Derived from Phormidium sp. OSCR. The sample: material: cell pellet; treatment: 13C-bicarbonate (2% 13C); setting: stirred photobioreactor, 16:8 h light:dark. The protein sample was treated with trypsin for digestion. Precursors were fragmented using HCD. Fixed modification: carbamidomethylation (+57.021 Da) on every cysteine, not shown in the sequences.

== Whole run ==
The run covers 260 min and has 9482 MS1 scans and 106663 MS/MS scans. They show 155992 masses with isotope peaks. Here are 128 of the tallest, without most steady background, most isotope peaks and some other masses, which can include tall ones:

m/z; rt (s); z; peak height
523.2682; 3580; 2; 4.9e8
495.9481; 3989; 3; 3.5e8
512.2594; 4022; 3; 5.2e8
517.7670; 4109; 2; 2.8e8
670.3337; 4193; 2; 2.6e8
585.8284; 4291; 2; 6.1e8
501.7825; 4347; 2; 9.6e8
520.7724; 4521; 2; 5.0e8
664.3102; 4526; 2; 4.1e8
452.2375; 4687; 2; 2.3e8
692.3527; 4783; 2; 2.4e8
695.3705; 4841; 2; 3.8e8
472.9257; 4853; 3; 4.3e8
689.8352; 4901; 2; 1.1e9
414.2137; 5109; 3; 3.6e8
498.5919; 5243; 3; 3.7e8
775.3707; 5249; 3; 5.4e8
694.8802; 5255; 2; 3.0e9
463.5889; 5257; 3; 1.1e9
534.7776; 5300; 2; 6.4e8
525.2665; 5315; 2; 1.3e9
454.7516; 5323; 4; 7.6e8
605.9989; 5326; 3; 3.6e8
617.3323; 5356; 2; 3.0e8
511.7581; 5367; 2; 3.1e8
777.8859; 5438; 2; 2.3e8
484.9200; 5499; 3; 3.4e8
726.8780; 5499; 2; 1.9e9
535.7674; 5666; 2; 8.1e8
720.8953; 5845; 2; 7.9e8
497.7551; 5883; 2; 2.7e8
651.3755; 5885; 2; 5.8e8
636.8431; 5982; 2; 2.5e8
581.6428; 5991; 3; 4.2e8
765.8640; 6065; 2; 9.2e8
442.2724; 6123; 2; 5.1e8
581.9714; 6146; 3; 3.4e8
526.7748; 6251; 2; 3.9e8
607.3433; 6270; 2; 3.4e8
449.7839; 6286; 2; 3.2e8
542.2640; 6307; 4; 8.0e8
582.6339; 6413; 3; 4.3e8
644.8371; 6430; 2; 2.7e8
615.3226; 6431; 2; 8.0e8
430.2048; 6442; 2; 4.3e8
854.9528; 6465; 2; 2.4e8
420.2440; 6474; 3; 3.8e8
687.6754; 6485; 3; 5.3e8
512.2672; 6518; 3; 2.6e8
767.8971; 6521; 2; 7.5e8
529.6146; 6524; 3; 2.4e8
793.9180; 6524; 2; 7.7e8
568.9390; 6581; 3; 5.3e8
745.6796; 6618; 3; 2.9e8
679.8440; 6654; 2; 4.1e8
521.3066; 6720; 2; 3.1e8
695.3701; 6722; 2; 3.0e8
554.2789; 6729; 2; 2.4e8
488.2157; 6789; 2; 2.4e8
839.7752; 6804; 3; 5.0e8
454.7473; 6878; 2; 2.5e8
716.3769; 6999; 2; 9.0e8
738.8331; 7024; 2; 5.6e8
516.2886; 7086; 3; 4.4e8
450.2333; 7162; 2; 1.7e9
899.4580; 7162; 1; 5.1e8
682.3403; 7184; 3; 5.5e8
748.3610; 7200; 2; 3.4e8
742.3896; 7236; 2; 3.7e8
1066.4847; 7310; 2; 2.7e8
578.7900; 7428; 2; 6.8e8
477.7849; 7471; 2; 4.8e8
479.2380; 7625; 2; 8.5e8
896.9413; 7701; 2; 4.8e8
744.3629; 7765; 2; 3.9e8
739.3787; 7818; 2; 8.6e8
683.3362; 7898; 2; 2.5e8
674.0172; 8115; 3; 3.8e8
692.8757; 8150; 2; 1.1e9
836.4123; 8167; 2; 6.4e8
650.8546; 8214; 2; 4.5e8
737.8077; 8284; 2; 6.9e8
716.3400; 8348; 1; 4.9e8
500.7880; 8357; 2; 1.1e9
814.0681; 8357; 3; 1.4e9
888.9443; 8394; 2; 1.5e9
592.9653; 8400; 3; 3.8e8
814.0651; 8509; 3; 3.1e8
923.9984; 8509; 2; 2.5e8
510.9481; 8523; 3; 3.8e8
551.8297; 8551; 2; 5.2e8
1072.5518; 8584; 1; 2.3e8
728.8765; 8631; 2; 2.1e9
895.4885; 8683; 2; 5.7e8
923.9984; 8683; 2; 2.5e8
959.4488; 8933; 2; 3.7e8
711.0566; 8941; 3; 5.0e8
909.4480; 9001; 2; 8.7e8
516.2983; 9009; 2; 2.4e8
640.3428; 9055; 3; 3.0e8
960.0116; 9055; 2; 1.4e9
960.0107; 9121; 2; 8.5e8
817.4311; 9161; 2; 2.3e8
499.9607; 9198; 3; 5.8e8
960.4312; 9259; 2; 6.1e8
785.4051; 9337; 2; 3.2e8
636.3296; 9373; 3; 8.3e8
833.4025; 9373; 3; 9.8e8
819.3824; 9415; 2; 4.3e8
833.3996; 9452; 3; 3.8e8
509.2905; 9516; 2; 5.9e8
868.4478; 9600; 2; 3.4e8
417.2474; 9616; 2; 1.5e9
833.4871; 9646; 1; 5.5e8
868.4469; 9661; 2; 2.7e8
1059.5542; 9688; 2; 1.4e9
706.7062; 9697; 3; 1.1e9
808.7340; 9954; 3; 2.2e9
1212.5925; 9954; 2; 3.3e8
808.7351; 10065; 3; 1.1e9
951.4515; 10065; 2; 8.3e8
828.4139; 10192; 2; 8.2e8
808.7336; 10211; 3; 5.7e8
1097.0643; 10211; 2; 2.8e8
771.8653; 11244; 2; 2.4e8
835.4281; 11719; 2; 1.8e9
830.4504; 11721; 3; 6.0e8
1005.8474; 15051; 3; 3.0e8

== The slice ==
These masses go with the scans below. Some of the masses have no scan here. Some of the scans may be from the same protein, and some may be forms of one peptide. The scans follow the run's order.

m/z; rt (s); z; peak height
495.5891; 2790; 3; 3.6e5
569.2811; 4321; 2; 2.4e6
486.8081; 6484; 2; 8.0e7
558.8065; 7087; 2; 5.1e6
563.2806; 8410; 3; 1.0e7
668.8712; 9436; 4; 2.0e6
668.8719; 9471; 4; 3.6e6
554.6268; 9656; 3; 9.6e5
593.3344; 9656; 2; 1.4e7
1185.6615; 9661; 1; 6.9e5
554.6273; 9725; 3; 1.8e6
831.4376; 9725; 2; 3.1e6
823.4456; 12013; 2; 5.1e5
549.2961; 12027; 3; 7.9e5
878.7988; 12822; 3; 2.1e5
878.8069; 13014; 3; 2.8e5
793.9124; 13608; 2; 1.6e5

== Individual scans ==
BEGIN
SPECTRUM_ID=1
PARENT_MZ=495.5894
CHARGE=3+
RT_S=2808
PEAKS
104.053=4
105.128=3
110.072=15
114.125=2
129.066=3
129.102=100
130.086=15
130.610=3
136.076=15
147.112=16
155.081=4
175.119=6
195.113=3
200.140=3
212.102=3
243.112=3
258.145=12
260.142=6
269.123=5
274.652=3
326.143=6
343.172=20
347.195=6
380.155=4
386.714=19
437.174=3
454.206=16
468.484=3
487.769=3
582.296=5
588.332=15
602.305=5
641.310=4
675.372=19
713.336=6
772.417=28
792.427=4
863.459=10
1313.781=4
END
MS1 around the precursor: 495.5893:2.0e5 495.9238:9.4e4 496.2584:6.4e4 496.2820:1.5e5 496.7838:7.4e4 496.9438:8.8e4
Matched peaks: 147.112 = y1 +K; 347.195 = y3 +AE; 588.332 = y6 +GAL; 772.417 = y8 +PS; 386.714 = y8²⁺; 260.142 = b2 +MK; 713.336 = b8; 129.102 = y1-H2O; 130.086 = y1-NH3; 258.145 = y2-H2O; 243.112 = b2-NH3; 454.206 = b5-NH3; 129.066 = internal GA; 155.081 = internal PG; 212.102 = internal PGG; 269.123 = internal PGGG; 326.143 = internal PGGGG; 104.053 = M immonium
Peptide matches:
1. MKPGGGGQPSGALAEK (confidence 0.90)

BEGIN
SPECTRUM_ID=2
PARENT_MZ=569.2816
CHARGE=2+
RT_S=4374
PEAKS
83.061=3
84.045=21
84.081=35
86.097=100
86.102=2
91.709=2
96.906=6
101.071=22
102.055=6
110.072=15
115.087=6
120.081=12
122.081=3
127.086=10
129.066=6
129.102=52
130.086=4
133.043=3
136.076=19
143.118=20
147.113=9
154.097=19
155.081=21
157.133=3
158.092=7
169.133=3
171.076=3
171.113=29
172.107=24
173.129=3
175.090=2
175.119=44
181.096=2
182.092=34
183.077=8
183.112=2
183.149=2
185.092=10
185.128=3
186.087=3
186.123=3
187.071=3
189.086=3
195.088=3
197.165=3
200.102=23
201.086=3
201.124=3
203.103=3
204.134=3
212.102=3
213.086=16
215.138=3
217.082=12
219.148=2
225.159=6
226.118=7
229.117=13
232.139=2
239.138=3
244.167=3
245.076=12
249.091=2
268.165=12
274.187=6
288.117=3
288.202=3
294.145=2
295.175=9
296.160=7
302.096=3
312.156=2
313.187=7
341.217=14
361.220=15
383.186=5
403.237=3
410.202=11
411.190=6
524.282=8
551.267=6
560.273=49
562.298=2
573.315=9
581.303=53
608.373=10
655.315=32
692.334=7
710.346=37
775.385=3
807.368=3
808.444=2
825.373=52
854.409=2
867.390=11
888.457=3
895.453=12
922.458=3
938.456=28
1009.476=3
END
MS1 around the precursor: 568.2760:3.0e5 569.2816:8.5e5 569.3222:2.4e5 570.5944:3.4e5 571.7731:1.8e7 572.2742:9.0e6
Matched peaks: 175.119 = y1 +R; 274.187 = y2 +V; 361.220 = y3 +S; 524.282 = y4 +Y; 581.303 = y5 +G; 710.346 = y6 +E; 825.373 = y7 +D; 938.456 = y8 +I; 200.102 = b2 +QA; 313.187 = b3 +I; 158.092 = y1-NH3; 692.334 = y6-H2O; 807.368 = y7-H2O; 182.092 = b2-H2O; 183.077 = b2-NH3; 295.175 = b3-H2O; 296.160 = b3-NH3; 410.202 = b4-H2O; 411.190 = b4-NH3; 101.071 = a1; 172.107 = a2; 560.273 = parent-H2O²⁺; 157.133 = internal AI-CO; 185.128 = internal AI; 187.071 = internal EG; 201.124 = internal ID-CO; 217.082 = internal DE-CO; 229.117 = internal ID; 245.076 = internal DE; 302.096 = internal DEG; 84.045 = E-H2O immonium; 86.097 = L/I immonium; 102.055 = E immonium; 136.076 = Y immonium
Peptide matches:
1. QAIDEGYSVR (confidence 0.99)

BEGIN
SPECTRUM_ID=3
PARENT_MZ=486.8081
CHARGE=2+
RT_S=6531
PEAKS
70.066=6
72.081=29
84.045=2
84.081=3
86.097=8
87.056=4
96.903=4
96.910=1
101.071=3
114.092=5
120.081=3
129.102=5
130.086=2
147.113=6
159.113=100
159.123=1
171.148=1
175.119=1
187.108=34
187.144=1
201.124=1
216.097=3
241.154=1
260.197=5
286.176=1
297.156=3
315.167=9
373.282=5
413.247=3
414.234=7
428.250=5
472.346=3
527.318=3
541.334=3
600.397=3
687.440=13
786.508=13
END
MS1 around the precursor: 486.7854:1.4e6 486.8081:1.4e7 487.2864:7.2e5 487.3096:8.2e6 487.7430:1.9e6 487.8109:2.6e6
Matched peaks: 147.113 = y1 +K; 260.197 = y2 +L; 373.282 = y3 +I; 472.346 = y4 +V; 687.440 = y6 +SQ; 786.508 = y7 +V; 187.108 = b2 +SV; 286.176 = b3 +V; 129.102 = y1-H2O; 130.086 = y1-NH3; 159.113 = a2; 216.097 = internal SQ; 297.156 = internal VSQ-H2O; 315.167 = internal VSQ; 414.234 = internal VVSQ; 428.250 = internal SQVI; 72.081 = V immonium; 84.045 = Q-NH3 immonium; 84.081 = K-NH3 immonium; 86.097 = L/I immonium; 101.071 = Q immonium
Peptide matches:
1. SVVSQVILK (confidence 0.99)

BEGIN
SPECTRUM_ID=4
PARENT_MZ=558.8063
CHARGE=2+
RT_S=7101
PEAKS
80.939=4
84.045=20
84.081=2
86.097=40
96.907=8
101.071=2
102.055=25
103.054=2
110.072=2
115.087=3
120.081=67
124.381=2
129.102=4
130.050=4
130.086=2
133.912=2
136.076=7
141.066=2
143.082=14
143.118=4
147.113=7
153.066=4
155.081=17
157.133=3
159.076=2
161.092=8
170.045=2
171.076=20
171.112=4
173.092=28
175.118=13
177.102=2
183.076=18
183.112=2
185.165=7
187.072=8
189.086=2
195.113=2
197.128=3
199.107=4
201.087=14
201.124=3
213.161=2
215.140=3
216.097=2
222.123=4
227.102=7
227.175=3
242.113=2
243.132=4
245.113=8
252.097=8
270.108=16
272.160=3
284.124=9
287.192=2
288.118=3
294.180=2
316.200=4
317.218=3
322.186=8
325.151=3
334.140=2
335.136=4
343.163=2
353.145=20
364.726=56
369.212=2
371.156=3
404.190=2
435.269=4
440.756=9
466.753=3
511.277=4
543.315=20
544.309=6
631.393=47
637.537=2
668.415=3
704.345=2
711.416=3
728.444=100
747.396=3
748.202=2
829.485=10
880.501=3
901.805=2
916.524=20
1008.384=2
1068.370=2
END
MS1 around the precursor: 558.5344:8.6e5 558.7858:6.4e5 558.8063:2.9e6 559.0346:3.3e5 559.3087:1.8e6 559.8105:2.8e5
Matched peaks: 175.118 = y1 +R; 322.186 = y2 +F; 435.269 = y3 +L; 631.393 = y5 +PV; 316.200 = y5²⁺; 728.444 = y6 +P; 364.726 = y6²⁺; 829.485 = y7 +T; 916.524 = y8 +S; 201.087 = b2 +EA; 288.118 = b3 +S; 711.416 = y6-NH3; 183.076 = b2-H2O; 270.108 = b3-H2O; 371.156 = b4-H2O; 102.055 = a1; 173.092 = a2; 141.066 = internal AS-H2O; 159.076 = internal AS; 161.092 = internal ST-CO; 171.076 = internal ST-H2O; 171.112 = internal TP-CO; 185.165 = internal VL-CO; 189.086 = internal ST; 195.113 = internal PP; 197.128 = internal PV; 199.107 = internal TP; 213.161 = internal VL; 294.180 = internal PPV; 84.045 = E-H2O immonium; 86.097 = L/I immonium; 120.081 = F immonium
Peptide matches:
1. EASTPPVLFR (confidence 0.99)

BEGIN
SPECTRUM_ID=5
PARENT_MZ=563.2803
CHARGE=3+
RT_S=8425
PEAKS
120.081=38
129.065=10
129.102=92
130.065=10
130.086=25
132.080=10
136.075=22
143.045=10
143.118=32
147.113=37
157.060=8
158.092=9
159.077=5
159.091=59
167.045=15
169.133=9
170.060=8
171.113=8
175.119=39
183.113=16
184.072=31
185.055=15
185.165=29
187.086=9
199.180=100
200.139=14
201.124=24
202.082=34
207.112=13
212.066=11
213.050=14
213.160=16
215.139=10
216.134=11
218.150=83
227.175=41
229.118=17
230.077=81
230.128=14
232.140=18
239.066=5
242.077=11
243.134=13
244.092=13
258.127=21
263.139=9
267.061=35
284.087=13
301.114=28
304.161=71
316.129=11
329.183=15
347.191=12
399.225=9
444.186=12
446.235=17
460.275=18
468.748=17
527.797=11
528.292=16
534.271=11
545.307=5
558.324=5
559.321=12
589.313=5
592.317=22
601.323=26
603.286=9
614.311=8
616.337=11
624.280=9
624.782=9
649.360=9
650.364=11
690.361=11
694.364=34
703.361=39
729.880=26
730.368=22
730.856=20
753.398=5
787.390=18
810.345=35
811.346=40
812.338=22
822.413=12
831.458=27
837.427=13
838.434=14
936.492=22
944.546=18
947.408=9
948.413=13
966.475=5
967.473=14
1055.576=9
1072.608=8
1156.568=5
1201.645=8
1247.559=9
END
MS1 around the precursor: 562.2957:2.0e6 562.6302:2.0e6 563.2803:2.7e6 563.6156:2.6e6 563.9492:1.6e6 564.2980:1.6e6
Matched peaks: 147.113 = y1 +K; 218.150 = y2 +A; 347.191 = y3 +E; 460.275 = y4 +L; 589.313 = y5 +E; 703.361 = y6 +N; 831.458 = y7 +K; 944.546 = y8 +L; 1072.608 = y9 +Q; 1201.645 = y10 +E; 601.323 = y10²⁺; 694.364 = y11²⁺ +W; 729.880 = y12²⁺ +A; 787.390 = y13²⁺ +D; 230.077 = b2 +ND; 301.114 = b3 +A; 129.102 = y1-H2O; 130.086 = y1-NH3; 200.139 = y2-H2O; 201.124 = y2-NH3; 329.183 = y3-H2O; 1055.576 = y9-NH3; 527.797 = y9-H2O²⁺; 528.292 = y9-NH3²⁺; 592.317 = y10-H2O²⁺; 212.066 = b2-H2O; 213.050 = b2-NH3; 284.087 = b3-NH3; 967.473 = b8-H2O; 202.082 = a2; 444.186 = internal WEQ; 159.091 = W immonium
Peptide matches:
1. NDAWEQLKNELEAK (confidence 0.99)

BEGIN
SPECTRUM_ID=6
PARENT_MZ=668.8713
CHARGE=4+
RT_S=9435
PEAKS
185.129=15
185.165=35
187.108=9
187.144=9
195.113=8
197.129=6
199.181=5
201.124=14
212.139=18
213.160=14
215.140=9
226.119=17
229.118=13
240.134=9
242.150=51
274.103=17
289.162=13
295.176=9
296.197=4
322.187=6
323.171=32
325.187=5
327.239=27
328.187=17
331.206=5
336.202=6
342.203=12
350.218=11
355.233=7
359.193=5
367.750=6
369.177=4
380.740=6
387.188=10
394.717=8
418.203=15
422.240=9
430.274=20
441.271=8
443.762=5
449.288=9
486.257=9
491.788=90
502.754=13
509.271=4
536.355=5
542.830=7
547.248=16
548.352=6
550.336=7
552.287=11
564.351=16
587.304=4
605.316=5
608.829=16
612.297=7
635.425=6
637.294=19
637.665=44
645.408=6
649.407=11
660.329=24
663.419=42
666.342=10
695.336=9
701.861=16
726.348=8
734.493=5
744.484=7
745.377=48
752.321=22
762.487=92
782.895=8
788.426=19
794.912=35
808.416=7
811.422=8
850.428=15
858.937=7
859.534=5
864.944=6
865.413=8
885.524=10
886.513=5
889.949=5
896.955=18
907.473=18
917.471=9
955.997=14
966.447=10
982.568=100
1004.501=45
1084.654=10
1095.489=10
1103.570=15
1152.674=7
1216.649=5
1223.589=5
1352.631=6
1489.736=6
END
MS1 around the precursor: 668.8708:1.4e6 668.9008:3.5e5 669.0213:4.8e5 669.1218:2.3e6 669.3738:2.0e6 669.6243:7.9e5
Matched peaks: 289.162 = y3 +GGR; 418.203 = y4 +E; 547.248 = y5 +E; 660.329 = y6 +L; 788.426 = y7 +K; 394.717 = y7²⁺; 917.471 = y8 +E; 1004.501 = y9 +S; 502.754 = y9²⁺; 1103.570 = y10 +V; 552.287 = y10²⁺; 1216.649 = y11 +L; 608.829 = y11²⁺; 666.342 = y12²⁺ +D; 701.861 = y13²⁺ +A; 1489.736 = y14 +S; 745.377 = y14²⁺; 794.912 = y15²⁺ +V; 858.937 = y16²⁺ +Q; 907.473 = y17²⁺ +P; 605.316 = y17³⁺; 955.997 = y18²⁺ +P; 637.665 = y18³⁺; 215.140 = b2 +IT; 564.351 = b5 +VLH; 663.419 = b6 +V; 762.487 = b7 +V; 859.534 = b8 +P; 430.274 = b8²⁺; 1084.654 = b10 +PQ; 542.830 = b10²⁺; 850.428 = y16-NH3²⁺; 197.129 = b2-H2O; 296.197 = b3-H2O; 645.408 = b6-H2O; 744.484 = b7-H2O; 187.144 = a2; 536.355 = a5; 635.425 = a6; 734.493 = a7; 185.165 = internal VL-CO; 187.108 = internal VS; 195.113 = internal PP; 201.124 = internal TV; 213.160 = internal VL; 226.119 = internal PQ; 229.118 = internal DL; 274.103 = internal SAD; 323.171 = internal PPQ; 325.187 = internal PQV; 328.187 = internal DLV; 336.202 = internal HVV; 350.218 = internal VLH; 387.188 = internal SADL; 422.240 = internal VPPQ; 449.288 = internal VLHV; 509.271 = internal PPQVS
Peptide matches:
1. ITVLHVVPPQVSADLVSEKLEEGGR (confidence 0.99)

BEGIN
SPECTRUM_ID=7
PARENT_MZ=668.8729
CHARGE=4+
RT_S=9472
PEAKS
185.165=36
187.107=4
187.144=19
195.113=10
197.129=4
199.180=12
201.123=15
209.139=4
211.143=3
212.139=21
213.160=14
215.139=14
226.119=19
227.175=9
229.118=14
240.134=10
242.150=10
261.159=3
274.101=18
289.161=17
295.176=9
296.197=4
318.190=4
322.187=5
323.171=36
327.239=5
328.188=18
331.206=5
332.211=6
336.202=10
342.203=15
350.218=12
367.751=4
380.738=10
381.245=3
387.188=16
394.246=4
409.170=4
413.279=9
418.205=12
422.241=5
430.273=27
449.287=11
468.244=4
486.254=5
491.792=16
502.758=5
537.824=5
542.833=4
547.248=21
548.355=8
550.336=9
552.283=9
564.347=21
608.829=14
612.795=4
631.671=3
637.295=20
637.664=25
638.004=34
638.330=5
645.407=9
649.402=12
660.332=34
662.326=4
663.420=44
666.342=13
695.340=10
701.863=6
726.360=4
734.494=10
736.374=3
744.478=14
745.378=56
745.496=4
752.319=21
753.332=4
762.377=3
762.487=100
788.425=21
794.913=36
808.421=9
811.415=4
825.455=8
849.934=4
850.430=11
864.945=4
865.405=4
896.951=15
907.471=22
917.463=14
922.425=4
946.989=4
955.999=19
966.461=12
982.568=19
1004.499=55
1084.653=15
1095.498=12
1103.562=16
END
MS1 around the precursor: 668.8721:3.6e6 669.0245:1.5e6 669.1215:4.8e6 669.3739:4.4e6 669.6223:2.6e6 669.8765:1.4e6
Same precursor as scan 6. The peaks in common include scan 6's y11²⁺, y12²⁺, y13²⁺, y14²⁺, y15²⁺, y17²⁺, y18²⁺ and y18³⁺.
Matched peaks: 289.161 = y3 +GGR; 418.205 = y4 +E; 547.248 = y5 +E; 660.332 = y6 +L; 788.425 = y7 +K; 917.463 = y8 +E; 1004.499 = y9 +S; 502.758 = y9²⁺; 1103.562 = y10 +V; 552.283 = y10²⁺; 608.829 = y11²⁺ +L; 666.342 = y12²⁺ +D; 701.863 = y13²⁺ +A; 468.244 = y13³⁺; 745.378 = y14²⁺ +S; 794.913 = y15²⁺ +V; 907.471 = y17²⁺ +PQ; 955.999 = y18²⁺ +P; 637.664 = y18³⁺; 215.139 = b2 +IT; 564.347 = b5 +VLH; 663.420 = b6 +V; 332.211 = b6²⁺; 762.487 = b7 +V; 430.273 = b8²⁺ +P; 1084.653 = b10 +PQ; 542.833 = b10²⁺; 736.374 = y14-H2O²⁺; 849.934 = y16-H2O²⁺; 850.430 = y16-NH3²⁺; 946.989 = y18-H2O²⁺; 197.129 = b2-H2O; 296.197 = b3-H2O; 645.407 = b6-H2O; 744.478 = b7-H2O; 187.144 = a2; 734.494 = a7; 185.165 = internal VL-CO; 187.107 = internal VS; 195.113 = internal PP; 201.123 = internal TV; 213.160 = internal VL; 226.119 = internal PQ; 229.118 = internal DL; 274.101 = internal SAD; 323.171 = internal PPQ; 328.188 = internal DLV; 336.202 = internal HVV; 350.218 = internal VLH; 387.188 = internal SADL; 422.241 = internal VPPQ; 449.287 = internal VLHV; 638.004 = y18³⁺ M+1
Peptide matches:
1. ITVLHVVPPQVSADLVSEKLEEGGR (confidence 0.99)

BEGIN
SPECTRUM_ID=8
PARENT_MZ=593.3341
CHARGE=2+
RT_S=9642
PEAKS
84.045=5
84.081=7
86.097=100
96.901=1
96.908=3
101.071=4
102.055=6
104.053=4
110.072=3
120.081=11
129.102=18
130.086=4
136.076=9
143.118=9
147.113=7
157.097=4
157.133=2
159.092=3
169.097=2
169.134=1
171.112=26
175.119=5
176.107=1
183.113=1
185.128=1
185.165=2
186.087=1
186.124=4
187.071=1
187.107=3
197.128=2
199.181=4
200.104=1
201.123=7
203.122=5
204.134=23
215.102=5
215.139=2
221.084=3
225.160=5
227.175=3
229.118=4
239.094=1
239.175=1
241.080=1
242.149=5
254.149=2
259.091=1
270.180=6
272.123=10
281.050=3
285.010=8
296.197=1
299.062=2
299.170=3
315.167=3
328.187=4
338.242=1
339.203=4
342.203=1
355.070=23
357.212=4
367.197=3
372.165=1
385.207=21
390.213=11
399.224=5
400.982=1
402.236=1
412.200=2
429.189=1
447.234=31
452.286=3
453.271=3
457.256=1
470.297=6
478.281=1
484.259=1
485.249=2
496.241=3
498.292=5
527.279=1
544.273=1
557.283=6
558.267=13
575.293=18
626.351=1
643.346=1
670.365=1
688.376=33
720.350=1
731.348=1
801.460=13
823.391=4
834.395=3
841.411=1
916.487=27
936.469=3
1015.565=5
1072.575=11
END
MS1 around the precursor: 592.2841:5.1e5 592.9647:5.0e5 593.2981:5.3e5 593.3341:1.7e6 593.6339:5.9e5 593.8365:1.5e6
Matched peaks: 147.113 = y1 +K; 204.134 = y2 +G; 390.213 = y3 +W; 447.234 = y4 +G; 575.293 = y5 +Q; 688.376 = y6 +I; 801.460 = y7 +I; 916.487 = y8 +D; 1072.575 = y10 +GV; 171.112 = b2 +LG; 270.180 = b3 +V; 385.207 = b4 +D; 498.292 = b5 +I; 129.102 = y1-H2O; 130.086 = y1-NH3; 186.124 = y2-H2O; 187.107 = y2-NH3; 558.267 = y5-NH3; 367.197 = b4-H2O; 143.118 = a2; 357.212 = a4; 470.297 = a5; 157.097 = internal GV; 186.087 = internal QG; 199.181 = internal II-CO; 201.123 = internal DI-CO; 215.102 = internal VD; 227.175 = internal II; 229.118 = internal DI; 242.149 = internal IQ; 272.123 = internal GVD; 299.170 = internal IQG; 328.187 = internal VDI; 342.203 = internal DII; 372.165 = internal QGW; 429.189 = internal QGWG; 485.249 = internal IQGW; 84.045 = Q-NH3 immonium; 84.081 = K-NH3 immonium; 86.097 = L/I immonium; 101.071 = Q immonium; 159.092 = W immonium
Peptide matches:
1. LGVDIIQGWGK (confidence 0.99)

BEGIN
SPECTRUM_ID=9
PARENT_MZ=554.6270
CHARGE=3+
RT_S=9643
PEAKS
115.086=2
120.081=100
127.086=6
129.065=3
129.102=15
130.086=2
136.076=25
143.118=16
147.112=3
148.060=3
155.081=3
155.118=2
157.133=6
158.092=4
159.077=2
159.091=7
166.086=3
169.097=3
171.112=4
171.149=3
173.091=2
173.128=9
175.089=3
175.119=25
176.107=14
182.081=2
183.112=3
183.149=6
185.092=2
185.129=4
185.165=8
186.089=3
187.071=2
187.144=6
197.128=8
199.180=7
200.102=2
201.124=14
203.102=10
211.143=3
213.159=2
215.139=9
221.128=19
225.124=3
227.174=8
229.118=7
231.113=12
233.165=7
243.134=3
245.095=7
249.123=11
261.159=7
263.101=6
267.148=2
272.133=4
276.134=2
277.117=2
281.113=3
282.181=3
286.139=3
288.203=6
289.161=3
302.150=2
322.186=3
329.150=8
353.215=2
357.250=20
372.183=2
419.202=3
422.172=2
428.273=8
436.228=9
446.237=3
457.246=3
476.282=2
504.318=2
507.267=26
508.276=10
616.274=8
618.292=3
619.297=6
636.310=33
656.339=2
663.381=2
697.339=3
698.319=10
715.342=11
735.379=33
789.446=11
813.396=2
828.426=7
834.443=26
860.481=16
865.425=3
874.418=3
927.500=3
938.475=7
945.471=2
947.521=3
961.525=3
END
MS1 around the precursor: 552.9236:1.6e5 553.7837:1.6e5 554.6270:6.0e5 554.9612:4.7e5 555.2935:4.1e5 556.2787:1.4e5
Matched peaks: 175.119 = y1 +R; 289.161 = y2 +N; 436.228 = y3 +F; 507.267 = y4 +A; 636.310 = y5 +E; 735.379 = y6 +V; 834.443 = y7 +V; 947.521 = y8 +L; 171.112 = b2 +LG; 372.183 = b4 +NS; 616.274 = b6 +PM[+15.9949]; 715.342 = b7 +V; 828.426 = b8 +L; 927.500 = b9 +V; 158.092 = y1-NH3; 272.133 = y2-NH3; 419.202 = y3-NH3; 618.292 = y5-H2O; 267.148 = b3-H2O; 697.339 = b7-H2O; 698.319 = b7-NH3; 143.118 = a2; 185.092 = internal SP; 185.165 = internal VL-CO; 201.124 = internal VE-CO; 213.159 = internal VL; 229.118 = internal VE; 245.095 = internal PM[+15.9949]; 457.246 = internal PM[+15.9949]VL; 120.081 = F immonium
Peptide matches:
1. LGNSPM[+15.9949]VLVVEAFNR (confidence 0.99)

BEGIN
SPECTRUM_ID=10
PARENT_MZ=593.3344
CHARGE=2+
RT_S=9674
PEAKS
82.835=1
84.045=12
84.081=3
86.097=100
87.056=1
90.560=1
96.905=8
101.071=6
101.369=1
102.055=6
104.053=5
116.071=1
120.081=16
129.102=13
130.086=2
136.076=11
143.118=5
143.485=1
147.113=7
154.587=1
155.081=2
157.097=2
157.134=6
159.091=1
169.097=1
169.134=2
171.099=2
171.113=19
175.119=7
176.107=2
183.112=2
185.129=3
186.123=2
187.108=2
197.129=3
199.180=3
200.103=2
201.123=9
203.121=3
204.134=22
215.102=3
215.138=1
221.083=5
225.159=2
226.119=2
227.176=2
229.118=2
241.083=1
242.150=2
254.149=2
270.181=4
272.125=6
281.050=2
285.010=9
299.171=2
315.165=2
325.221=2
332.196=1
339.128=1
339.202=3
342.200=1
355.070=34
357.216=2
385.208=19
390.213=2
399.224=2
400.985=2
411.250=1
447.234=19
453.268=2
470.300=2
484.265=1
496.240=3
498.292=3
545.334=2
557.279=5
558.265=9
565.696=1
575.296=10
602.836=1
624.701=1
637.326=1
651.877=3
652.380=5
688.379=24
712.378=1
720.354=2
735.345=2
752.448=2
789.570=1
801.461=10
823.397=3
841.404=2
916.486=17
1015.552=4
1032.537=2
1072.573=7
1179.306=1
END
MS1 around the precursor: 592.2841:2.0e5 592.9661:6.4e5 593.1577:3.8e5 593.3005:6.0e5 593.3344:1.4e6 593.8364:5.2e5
Same precursor as scan 8. The peaks in common include that scan's y2, y3, y4, y5, y6, y7, y8 and y10.
Matched peaks: 147.113 = y1 +K; 204.134 = y2 +G; 390.213 = y3 +W; 447.234 = y4 +G; 575.296 = y5 +Q; 688.379 = y6 +I; 801.461 = y7 +I; 916.486 = y8 +D; 1015.552 = y9 +V; 1072.573 = y10 +G; 171.113 = b2 +LG; 270.181 = b3 +V; 385.208 = b4 +D; 498.292 = b5 +I; 129.102 = y1-H2O; 130.086 = y1-NH3; 186.123 = y2-H2O; 187.108 = y2-NH3; 558.265 = y5-NH3; 143.118 = a2; 357.216 = a4; 470.300 = a5; 157.097 = internal GV; 199.180 = internal II-CO; 201.123 = internal DI-CO; 215.102 = internal VD; 227.176 = internal II; 229.118 = internal DI; 242.150 = internal IQ; 272.125 = internal GVD; 299.171 = internal IQG; 342.200 = internal DII; 84.045 = Q-NH3 immonium; 84.081 = K-NH3 immonium; 86.097 = L/I immonium; 101.071 = Q immonium; 159.091 = W immonium
Peptide matches:
1. LGVDIIQGWGK (confidence 0.99)

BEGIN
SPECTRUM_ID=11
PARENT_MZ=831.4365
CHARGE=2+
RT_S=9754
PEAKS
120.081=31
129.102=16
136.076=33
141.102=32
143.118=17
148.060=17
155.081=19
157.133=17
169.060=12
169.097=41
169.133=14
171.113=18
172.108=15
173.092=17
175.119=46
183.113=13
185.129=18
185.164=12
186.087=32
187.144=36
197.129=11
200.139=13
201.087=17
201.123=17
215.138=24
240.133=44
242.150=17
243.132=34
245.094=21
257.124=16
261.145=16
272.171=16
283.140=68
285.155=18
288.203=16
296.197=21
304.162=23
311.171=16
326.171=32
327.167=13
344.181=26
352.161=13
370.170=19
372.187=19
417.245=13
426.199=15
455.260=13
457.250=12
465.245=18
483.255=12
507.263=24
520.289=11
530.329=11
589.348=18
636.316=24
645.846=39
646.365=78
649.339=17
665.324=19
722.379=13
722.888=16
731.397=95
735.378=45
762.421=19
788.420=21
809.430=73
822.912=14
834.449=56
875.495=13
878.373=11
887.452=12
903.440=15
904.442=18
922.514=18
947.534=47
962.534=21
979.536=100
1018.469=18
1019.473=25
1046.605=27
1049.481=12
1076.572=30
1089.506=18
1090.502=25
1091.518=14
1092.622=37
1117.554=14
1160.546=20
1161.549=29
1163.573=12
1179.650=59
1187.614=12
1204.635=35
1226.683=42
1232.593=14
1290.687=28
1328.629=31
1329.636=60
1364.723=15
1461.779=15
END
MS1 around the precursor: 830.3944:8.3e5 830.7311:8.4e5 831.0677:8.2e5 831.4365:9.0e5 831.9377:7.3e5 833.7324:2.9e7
Same neutral mass as scan 9, in a different charge state, but 2 min later. Shared peaks include that scan's b2, b4, y1, y4, y5, y6, y7 and y8.
Matched peaks: 175.119 = y1 +R; 507.263 = y4 +AFN; 636.316 = y5 +E; 735.378 = y6 +V; 834.449 = y7 +V; 947.534 = y8 +L; 1046.605 = y9 +V; 1290.687 = y11 +PM[+15.9949]; 645.846 = y11²⁺; 171.113 = b2 +LG; 285.155 = b3 +N; 372.187 = b4 +S; 1226.683 = y11-CH4SO; 143.118 = a2; 120.081 = F immonium
Peptide matches:
1. LGNSPM[+15.9949]VLVVEAFNR (confidence 0.99)

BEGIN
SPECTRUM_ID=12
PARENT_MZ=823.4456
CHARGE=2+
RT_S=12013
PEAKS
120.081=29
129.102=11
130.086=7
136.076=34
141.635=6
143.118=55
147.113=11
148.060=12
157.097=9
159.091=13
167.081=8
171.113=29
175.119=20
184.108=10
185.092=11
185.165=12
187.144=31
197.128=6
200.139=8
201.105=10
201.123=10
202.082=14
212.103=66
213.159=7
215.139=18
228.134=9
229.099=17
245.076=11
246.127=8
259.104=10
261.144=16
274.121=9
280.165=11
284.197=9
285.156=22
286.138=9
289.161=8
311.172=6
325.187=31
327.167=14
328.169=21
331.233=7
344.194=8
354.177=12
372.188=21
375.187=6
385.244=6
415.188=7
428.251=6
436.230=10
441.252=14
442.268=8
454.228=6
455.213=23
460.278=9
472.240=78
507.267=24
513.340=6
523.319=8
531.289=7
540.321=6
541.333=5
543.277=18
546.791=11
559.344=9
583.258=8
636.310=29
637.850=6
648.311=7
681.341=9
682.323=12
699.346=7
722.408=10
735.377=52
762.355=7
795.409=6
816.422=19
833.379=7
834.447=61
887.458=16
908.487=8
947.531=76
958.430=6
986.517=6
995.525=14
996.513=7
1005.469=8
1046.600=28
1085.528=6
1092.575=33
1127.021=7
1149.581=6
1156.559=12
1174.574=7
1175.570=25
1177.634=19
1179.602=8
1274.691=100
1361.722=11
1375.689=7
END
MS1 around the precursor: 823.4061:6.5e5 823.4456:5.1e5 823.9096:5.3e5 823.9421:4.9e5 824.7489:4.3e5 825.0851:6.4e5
Against scan 11, this peptide measures about 15.98 Da lighter. The peaks in common include that scan's b4, y1, y4, y5, y6, y7, y8 and y9. Moved by the same mass, divided by the ion's charge: scan 11's y11 to 1274.691, y11²⁺ to 637.850.
Matched peaks: 175.119 = y1 +R; 289.161 = y2 +N; 436.230 = y3 +F; 507.267 = y4 +A; 636.310 = y5 +E; 735.377 = y6 +V; 834.447 = y7 +V; 947.531 = y8 +L; 1046.600 = y9 +V; 1177.634 = y10 +M; 1274.691 = y11 +P; 637.850 = y11²⁺; 1361.722 = y12 +S; 171.113 = b2 +LG; 285.156 = b3 +N; 372.188 = b4 +S; 699.346 = b7 +PMV; 354.177 = b4-H2O; 583.258 = b6-NH3; 681.341 = b7-H2O; 682.323 = b7-NH3; 795.409 = b8-NH3; 143.118 = a2; 344.194 = a4; 157.097 = internal SP-CO; 167.081 = internal SP-H2O; 185.092 = internal SP; 185.165 = internal VL-CO; 201.105 = internal PM-CO; 202.082 = internal NS; 213.159 = internal VL; 229.099 = internal PM; 259.104 = internal GNS; 328.169 = internal PMV; 441.252 = internal PMVL; 540.321 = internal PMVLV; 120.081 = F immonium
Peptide matches:
1. LGNSPMVLVVEAFNR (confidence 0.90)

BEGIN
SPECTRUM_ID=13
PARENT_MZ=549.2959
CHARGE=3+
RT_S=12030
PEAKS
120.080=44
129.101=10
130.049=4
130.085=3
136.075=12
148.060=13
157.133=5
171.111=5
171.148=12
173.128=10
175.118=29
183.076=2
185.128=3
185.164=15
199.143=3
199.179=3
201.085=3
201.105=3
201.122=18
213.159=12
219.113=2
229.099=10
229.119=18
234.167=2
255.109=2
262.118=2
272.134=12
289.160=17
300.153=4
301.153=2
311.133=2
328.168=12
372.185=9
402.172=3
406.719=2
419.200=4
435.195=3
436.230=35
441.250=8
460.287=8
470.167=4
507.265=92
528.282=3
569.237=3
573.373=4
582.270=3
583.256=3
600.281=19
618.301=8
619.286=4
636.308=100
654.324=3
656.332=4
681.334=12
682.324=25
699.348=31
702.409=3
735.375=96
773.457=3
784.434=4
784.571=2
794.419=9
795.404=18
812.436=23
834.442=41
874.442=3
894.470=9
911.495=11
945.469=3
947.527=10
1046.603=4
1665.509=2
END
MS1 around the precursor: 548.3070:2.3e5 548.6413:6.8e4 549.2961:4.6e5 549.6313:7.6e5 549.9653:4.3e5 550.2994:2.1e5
Same neutral mass as scan 12, at another charge and at about the same time. Shared peaks include scan 12's y2, y3, y4, y5, y6, y7, y8 and y9.
Matched peaks: 175.118 = y1 +R; 289.160 = y2 +N; 436.230 = y3 +F; 507.265 = y4 +A; 636.308 = y5 +E; 735.375 = y6 +V; 834.442 = y7 +V; 947.527 = y8 +L; 1046.603 = y9 +V; 171.111 = b2 +LG; 372.185 = b4 +NS; 600.281 = b6 +PM; 699.348 = b7 +V; 812.436 = b8 +L; 911.495 = b9 +V; 272.134 = y2-NH3; 419.200 = y3-NH3; 618.301 = y5-H2O; 619.286 = y5-NH3; 582.270 = b6-H2O; 583.256 = b6-NH3; 681.334 = b7-H2O; 682.324 = b7-NH3; 794.419 = b8-H2O; 795.404 = b8-NH3; 894.470 = b9-NH3; 784.434 = a8; 171.148 = internal VV-CO; 183.076 = internal EA-H2O; 185.164 = internal VL-CO; 199.143 = internal VV; 201.085 = internal EA; 201.105 = internal PM-CO; 201.122 = internal VE-CO; 213.159 = internal VL; 219.113 = internal AF; 229.099 = internal PM; 229.119 = internal VE; 262.118 = internal FN; 300.153 = internal VEA; 328.168 = internal PMV; 441.250 = internal PMVL; 120.080 = F immonium
Peptide matches:
1. LGNSPMVLVVEAFNR (confidence 0.99)

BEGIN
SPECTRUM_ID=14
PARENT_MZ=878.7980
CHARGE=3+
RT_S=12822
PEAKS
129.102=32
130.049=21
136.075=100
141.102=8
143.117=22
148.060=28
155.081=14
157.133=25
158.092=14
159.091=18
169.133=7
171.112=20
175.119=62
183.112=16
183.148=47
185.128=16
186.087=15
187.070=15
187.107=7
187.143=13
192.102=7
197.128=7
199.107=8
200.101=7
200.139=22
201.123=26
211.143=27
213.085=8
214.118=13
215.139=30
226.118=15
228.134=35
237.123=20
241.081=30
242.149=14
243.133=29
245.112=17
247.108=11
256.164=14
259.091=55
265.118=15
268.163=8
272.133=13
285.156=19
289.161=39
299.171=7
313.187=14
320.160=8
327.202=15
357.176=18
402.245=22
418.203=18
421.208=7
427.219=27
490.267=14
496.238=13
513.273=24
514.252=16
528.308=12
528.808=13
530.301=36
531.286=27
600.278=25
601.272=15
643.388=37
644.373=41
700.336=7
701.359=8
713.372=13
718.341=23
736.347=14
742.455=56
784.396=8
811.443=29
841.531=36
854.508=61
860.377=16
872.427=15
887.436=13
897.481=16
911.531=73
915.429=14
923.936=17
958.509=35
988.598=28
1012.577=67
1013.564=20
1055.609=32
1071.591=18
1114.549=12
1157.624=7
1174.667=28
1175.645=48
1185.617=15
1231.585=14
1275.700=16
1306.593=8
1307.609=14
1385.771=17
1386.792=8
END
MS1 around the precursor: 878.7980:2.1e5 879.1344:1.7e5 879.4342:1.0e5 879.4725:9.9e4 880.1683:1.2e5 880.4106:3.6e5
Matched peaks: 175.119 = y1 +R; 289.161 = y2 +N; 402.245 = y3 +L; 530.301 = y4 +Q; 643.388 = y5 +L; 742.455 = y6 +V; 841.531 = y7 +V; 988.598 = y8 +F; 1174.667 = y10 +GE; 1275.700 = y11 +T; 513.273 = b4; 811.443 = b7 +IAN; 958.509 = b8 +F; 1071.591 = b9 +L; 158.092 = y1-NH3; 272.133 = y2-NH3; 1157.624 = y10-NH3; 299.171 = internal IAN; 357.176 = internal QDI
Peptide matches:
1. LRQDIANFLNSSTGEFVVLQLNR (confidence 0.90)

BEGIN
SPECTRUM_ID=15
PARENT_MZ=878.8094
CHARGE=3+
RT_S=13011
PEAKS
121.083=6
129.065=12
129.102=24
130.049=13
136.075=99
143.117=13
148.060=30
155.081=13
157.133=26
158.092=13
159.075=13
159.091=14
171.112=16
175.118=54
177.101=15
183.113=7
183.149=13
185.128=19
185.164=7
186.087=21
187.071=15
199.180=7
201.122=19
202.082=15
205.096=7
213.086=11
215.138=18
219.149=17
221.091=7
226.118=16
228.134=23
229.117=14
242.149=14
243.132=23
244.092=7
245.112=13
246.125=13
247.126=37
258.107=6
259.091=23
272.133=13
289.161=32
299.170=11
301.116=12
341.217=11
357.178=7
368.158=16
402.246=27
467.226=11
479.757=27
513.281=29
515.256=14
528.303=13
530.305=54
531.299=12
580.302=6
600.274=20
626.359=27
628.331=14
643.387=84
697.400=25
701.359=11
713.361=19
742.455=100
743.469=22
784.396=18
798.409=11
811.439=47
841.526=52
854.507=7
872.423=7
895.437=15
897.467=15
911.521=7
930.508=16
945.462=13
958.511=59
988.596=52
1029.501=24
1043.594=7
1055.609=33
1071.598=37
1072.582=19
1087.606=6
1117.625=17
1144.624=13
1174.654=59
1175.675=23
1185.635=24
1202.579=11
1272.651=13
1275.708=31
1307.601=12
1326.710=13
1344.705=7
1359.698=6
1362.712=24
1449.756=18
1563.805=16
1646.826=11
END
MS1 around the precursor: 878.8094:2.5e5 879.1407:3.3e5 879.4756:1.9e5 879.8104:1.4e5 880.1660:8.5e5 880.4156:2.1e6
Same precursor as scan 14, but 3 min later. Shared peaks include that scan's y3, y4, y5, y6, y7, y8, y10 and y11.
Matched peaks: 175.118 = y1 +R; 289.161 = y2 +N; 402.246 = y3 +L; 530.305 = y4 +Q; 643.387 = y5 +L; 742.455 = y6 +V; 841.526 = y7 +V; 988.596 = y8 +F; 1117.625 = y9 +E; 1174.654 = y10 +G; 1275.708 = y11 +T; 1362.712 = y12 +S; 1449.756 = y13 +S; 1563.805 = y14 +N; 513.281 = b4; 626.359 = b5 +I; 697.400 = b6 +A; 811.439 = b7 +N; 958.511 = b8 +F; 479.757 = b8²⁺; 1071.598 = b9 +L; 1185.635 = b10 +N; 1272.651 = b11 +S; 1359.698 = b12 +S; 1646.826 = b15 +TGE; 158.092 = y1-NH3; 272.133 = y2-NH3; 1344.705 = y12-H2O; 628.331 = b11-NH3²⁺; 930.508 = a8; 1043.594 = a9; 157.133 = internal IA-CO; 159.075 = internal TG; 185.128 = internal IA; 186.087 = internal AN; 187.071 = internal GE; 201.122 = internal DI-CO; 202.082 = internal NS; 228.134 = internal LN; 229.117 = internal DI; 242.149 = internal LQ; 244.092 = internal QD; 299.170 = internal IAN; 341.217 = internal VLQ; 357.178 = internal QDI
Peptide matches:
1. LRQDIANFLNSSTGEFVVLQLNR (confidence 0.90)

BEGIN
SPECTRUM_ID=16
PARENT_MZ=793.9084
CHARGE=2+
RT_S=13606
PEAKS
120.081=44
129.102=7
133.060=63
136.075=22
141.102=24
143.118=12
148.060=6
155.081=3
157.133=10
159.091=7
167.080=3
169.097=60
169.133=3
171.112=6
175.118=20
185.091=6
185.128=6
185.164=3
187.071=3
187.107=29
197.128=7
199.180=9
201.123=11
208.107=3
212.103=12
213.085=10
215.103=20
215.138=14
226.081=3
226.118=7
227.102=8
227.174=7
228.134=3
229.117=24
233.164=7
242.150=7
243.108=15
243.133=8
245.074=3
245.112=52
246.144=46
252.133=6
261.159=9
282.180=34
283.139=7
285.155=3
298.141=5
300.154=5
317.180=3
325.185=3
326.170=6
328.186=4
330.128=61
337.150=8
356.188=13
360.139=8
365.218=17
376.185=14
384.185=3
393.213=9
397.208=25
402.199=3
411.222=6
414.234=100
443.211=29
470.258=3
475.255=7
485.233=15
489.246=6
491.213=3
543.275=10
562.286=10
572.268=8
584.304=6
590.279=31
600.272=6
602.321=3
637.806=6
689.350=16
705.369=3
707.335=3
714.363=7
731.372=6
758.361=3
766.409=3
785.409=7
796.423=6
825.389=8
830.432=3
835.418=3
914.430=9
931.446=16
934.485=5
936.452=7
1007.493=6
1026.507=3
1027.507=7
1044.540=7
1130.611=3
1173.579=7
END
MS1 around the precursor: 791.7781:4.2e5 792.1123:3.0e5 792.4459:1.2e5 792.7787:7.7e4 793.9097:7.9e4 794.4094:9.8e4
Matched peaks: 133.060 = y1 +N; 246.144 = y2 +L; 317.180 = y3 +A; 414.234 = y4 +P; 543.275 = y5 +E; 215.103 = b2 +DV; 330.128 = b3 +D; 443.211 = b4 +L; 590.279 = b5 +F; 689.350 = b6 +V; 931.446 = b8 +NQ; 1044.540 = b9 +I; 1173.579 = b10 +E; 228.134 = y2-H2O; 229.117 = y2-NH3; 300.154 = y3-NH3; 397.208 = y4-NH3; 766.409 = y7-H2O; 572.268 = b5-H2O; 914.430 = b8-NH3; 1026.507 = b9-H2O; 1027.507 = b9-NH3; 187.107 = a2; 562.286 = a5; 141.102 = internal PA-CO; 157.133 = internal AL-CO; 169.097 = internal PA; 185.128 = internal AL; 215.138 = internal IE-CO; 227.102 = internal EP; 233.164 = internal LF-CO; 242.150 = internal QI; 243.108 = internal NQ; 243.133 = internal IE; 261.159 = internal LF; 282.180 = internal PAL; 298.141 = internal EPA; 328.186 = internal VDL; 376.185 = internal DLF; 411.222 = internal IEPA; 475.255 = internal VDLF; 485.233 = internal NQIE; 489.246 = internal FVNQ; 120.081 = F immonium
Peptide matches:
1. DVDLFVNQIEPALN (confidence 0.99)

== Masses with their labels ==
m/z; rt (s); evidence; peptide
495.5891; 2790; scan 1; MKPGGGGQPSGALAEK
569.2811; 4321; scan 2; QAIDEGYSVR
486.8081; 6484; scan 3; SVVSQVILK
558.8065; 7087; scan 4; EASTPPVLFR
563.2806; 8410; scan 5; NDAWEQLKNELEAK
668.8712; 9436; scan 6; ITVLHVVPPQVSADLVSEKLEEGGR
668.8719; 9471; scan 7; ITVLHVVPPQVSADLVSEKLEEGGR
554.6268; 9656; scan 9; LGNSPM[+15.9949]VLVVEAFNR
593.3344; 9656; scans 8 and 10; LGVDIIQGWGK
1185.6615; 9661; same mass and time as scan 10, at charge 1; LGVDIIQGWGK
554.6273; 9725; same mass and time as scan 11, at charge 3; LGNSPM[+15.9949]VLVVEAFNR
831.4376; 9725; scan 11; LGNSPM[+15.9949]VLVVEAFNR
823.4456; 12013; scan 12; LGNSPMVLVVEAFNR
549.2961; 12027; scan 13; LGNSPMVLVVEAFNR
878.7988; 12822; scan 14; LRQDIANFLNSSTGEFVVLQLNR
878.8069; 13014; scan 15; LRQDIANFLNSSTGEFVVLQLNR
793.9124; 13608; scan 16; DVDLFVNQIEPALN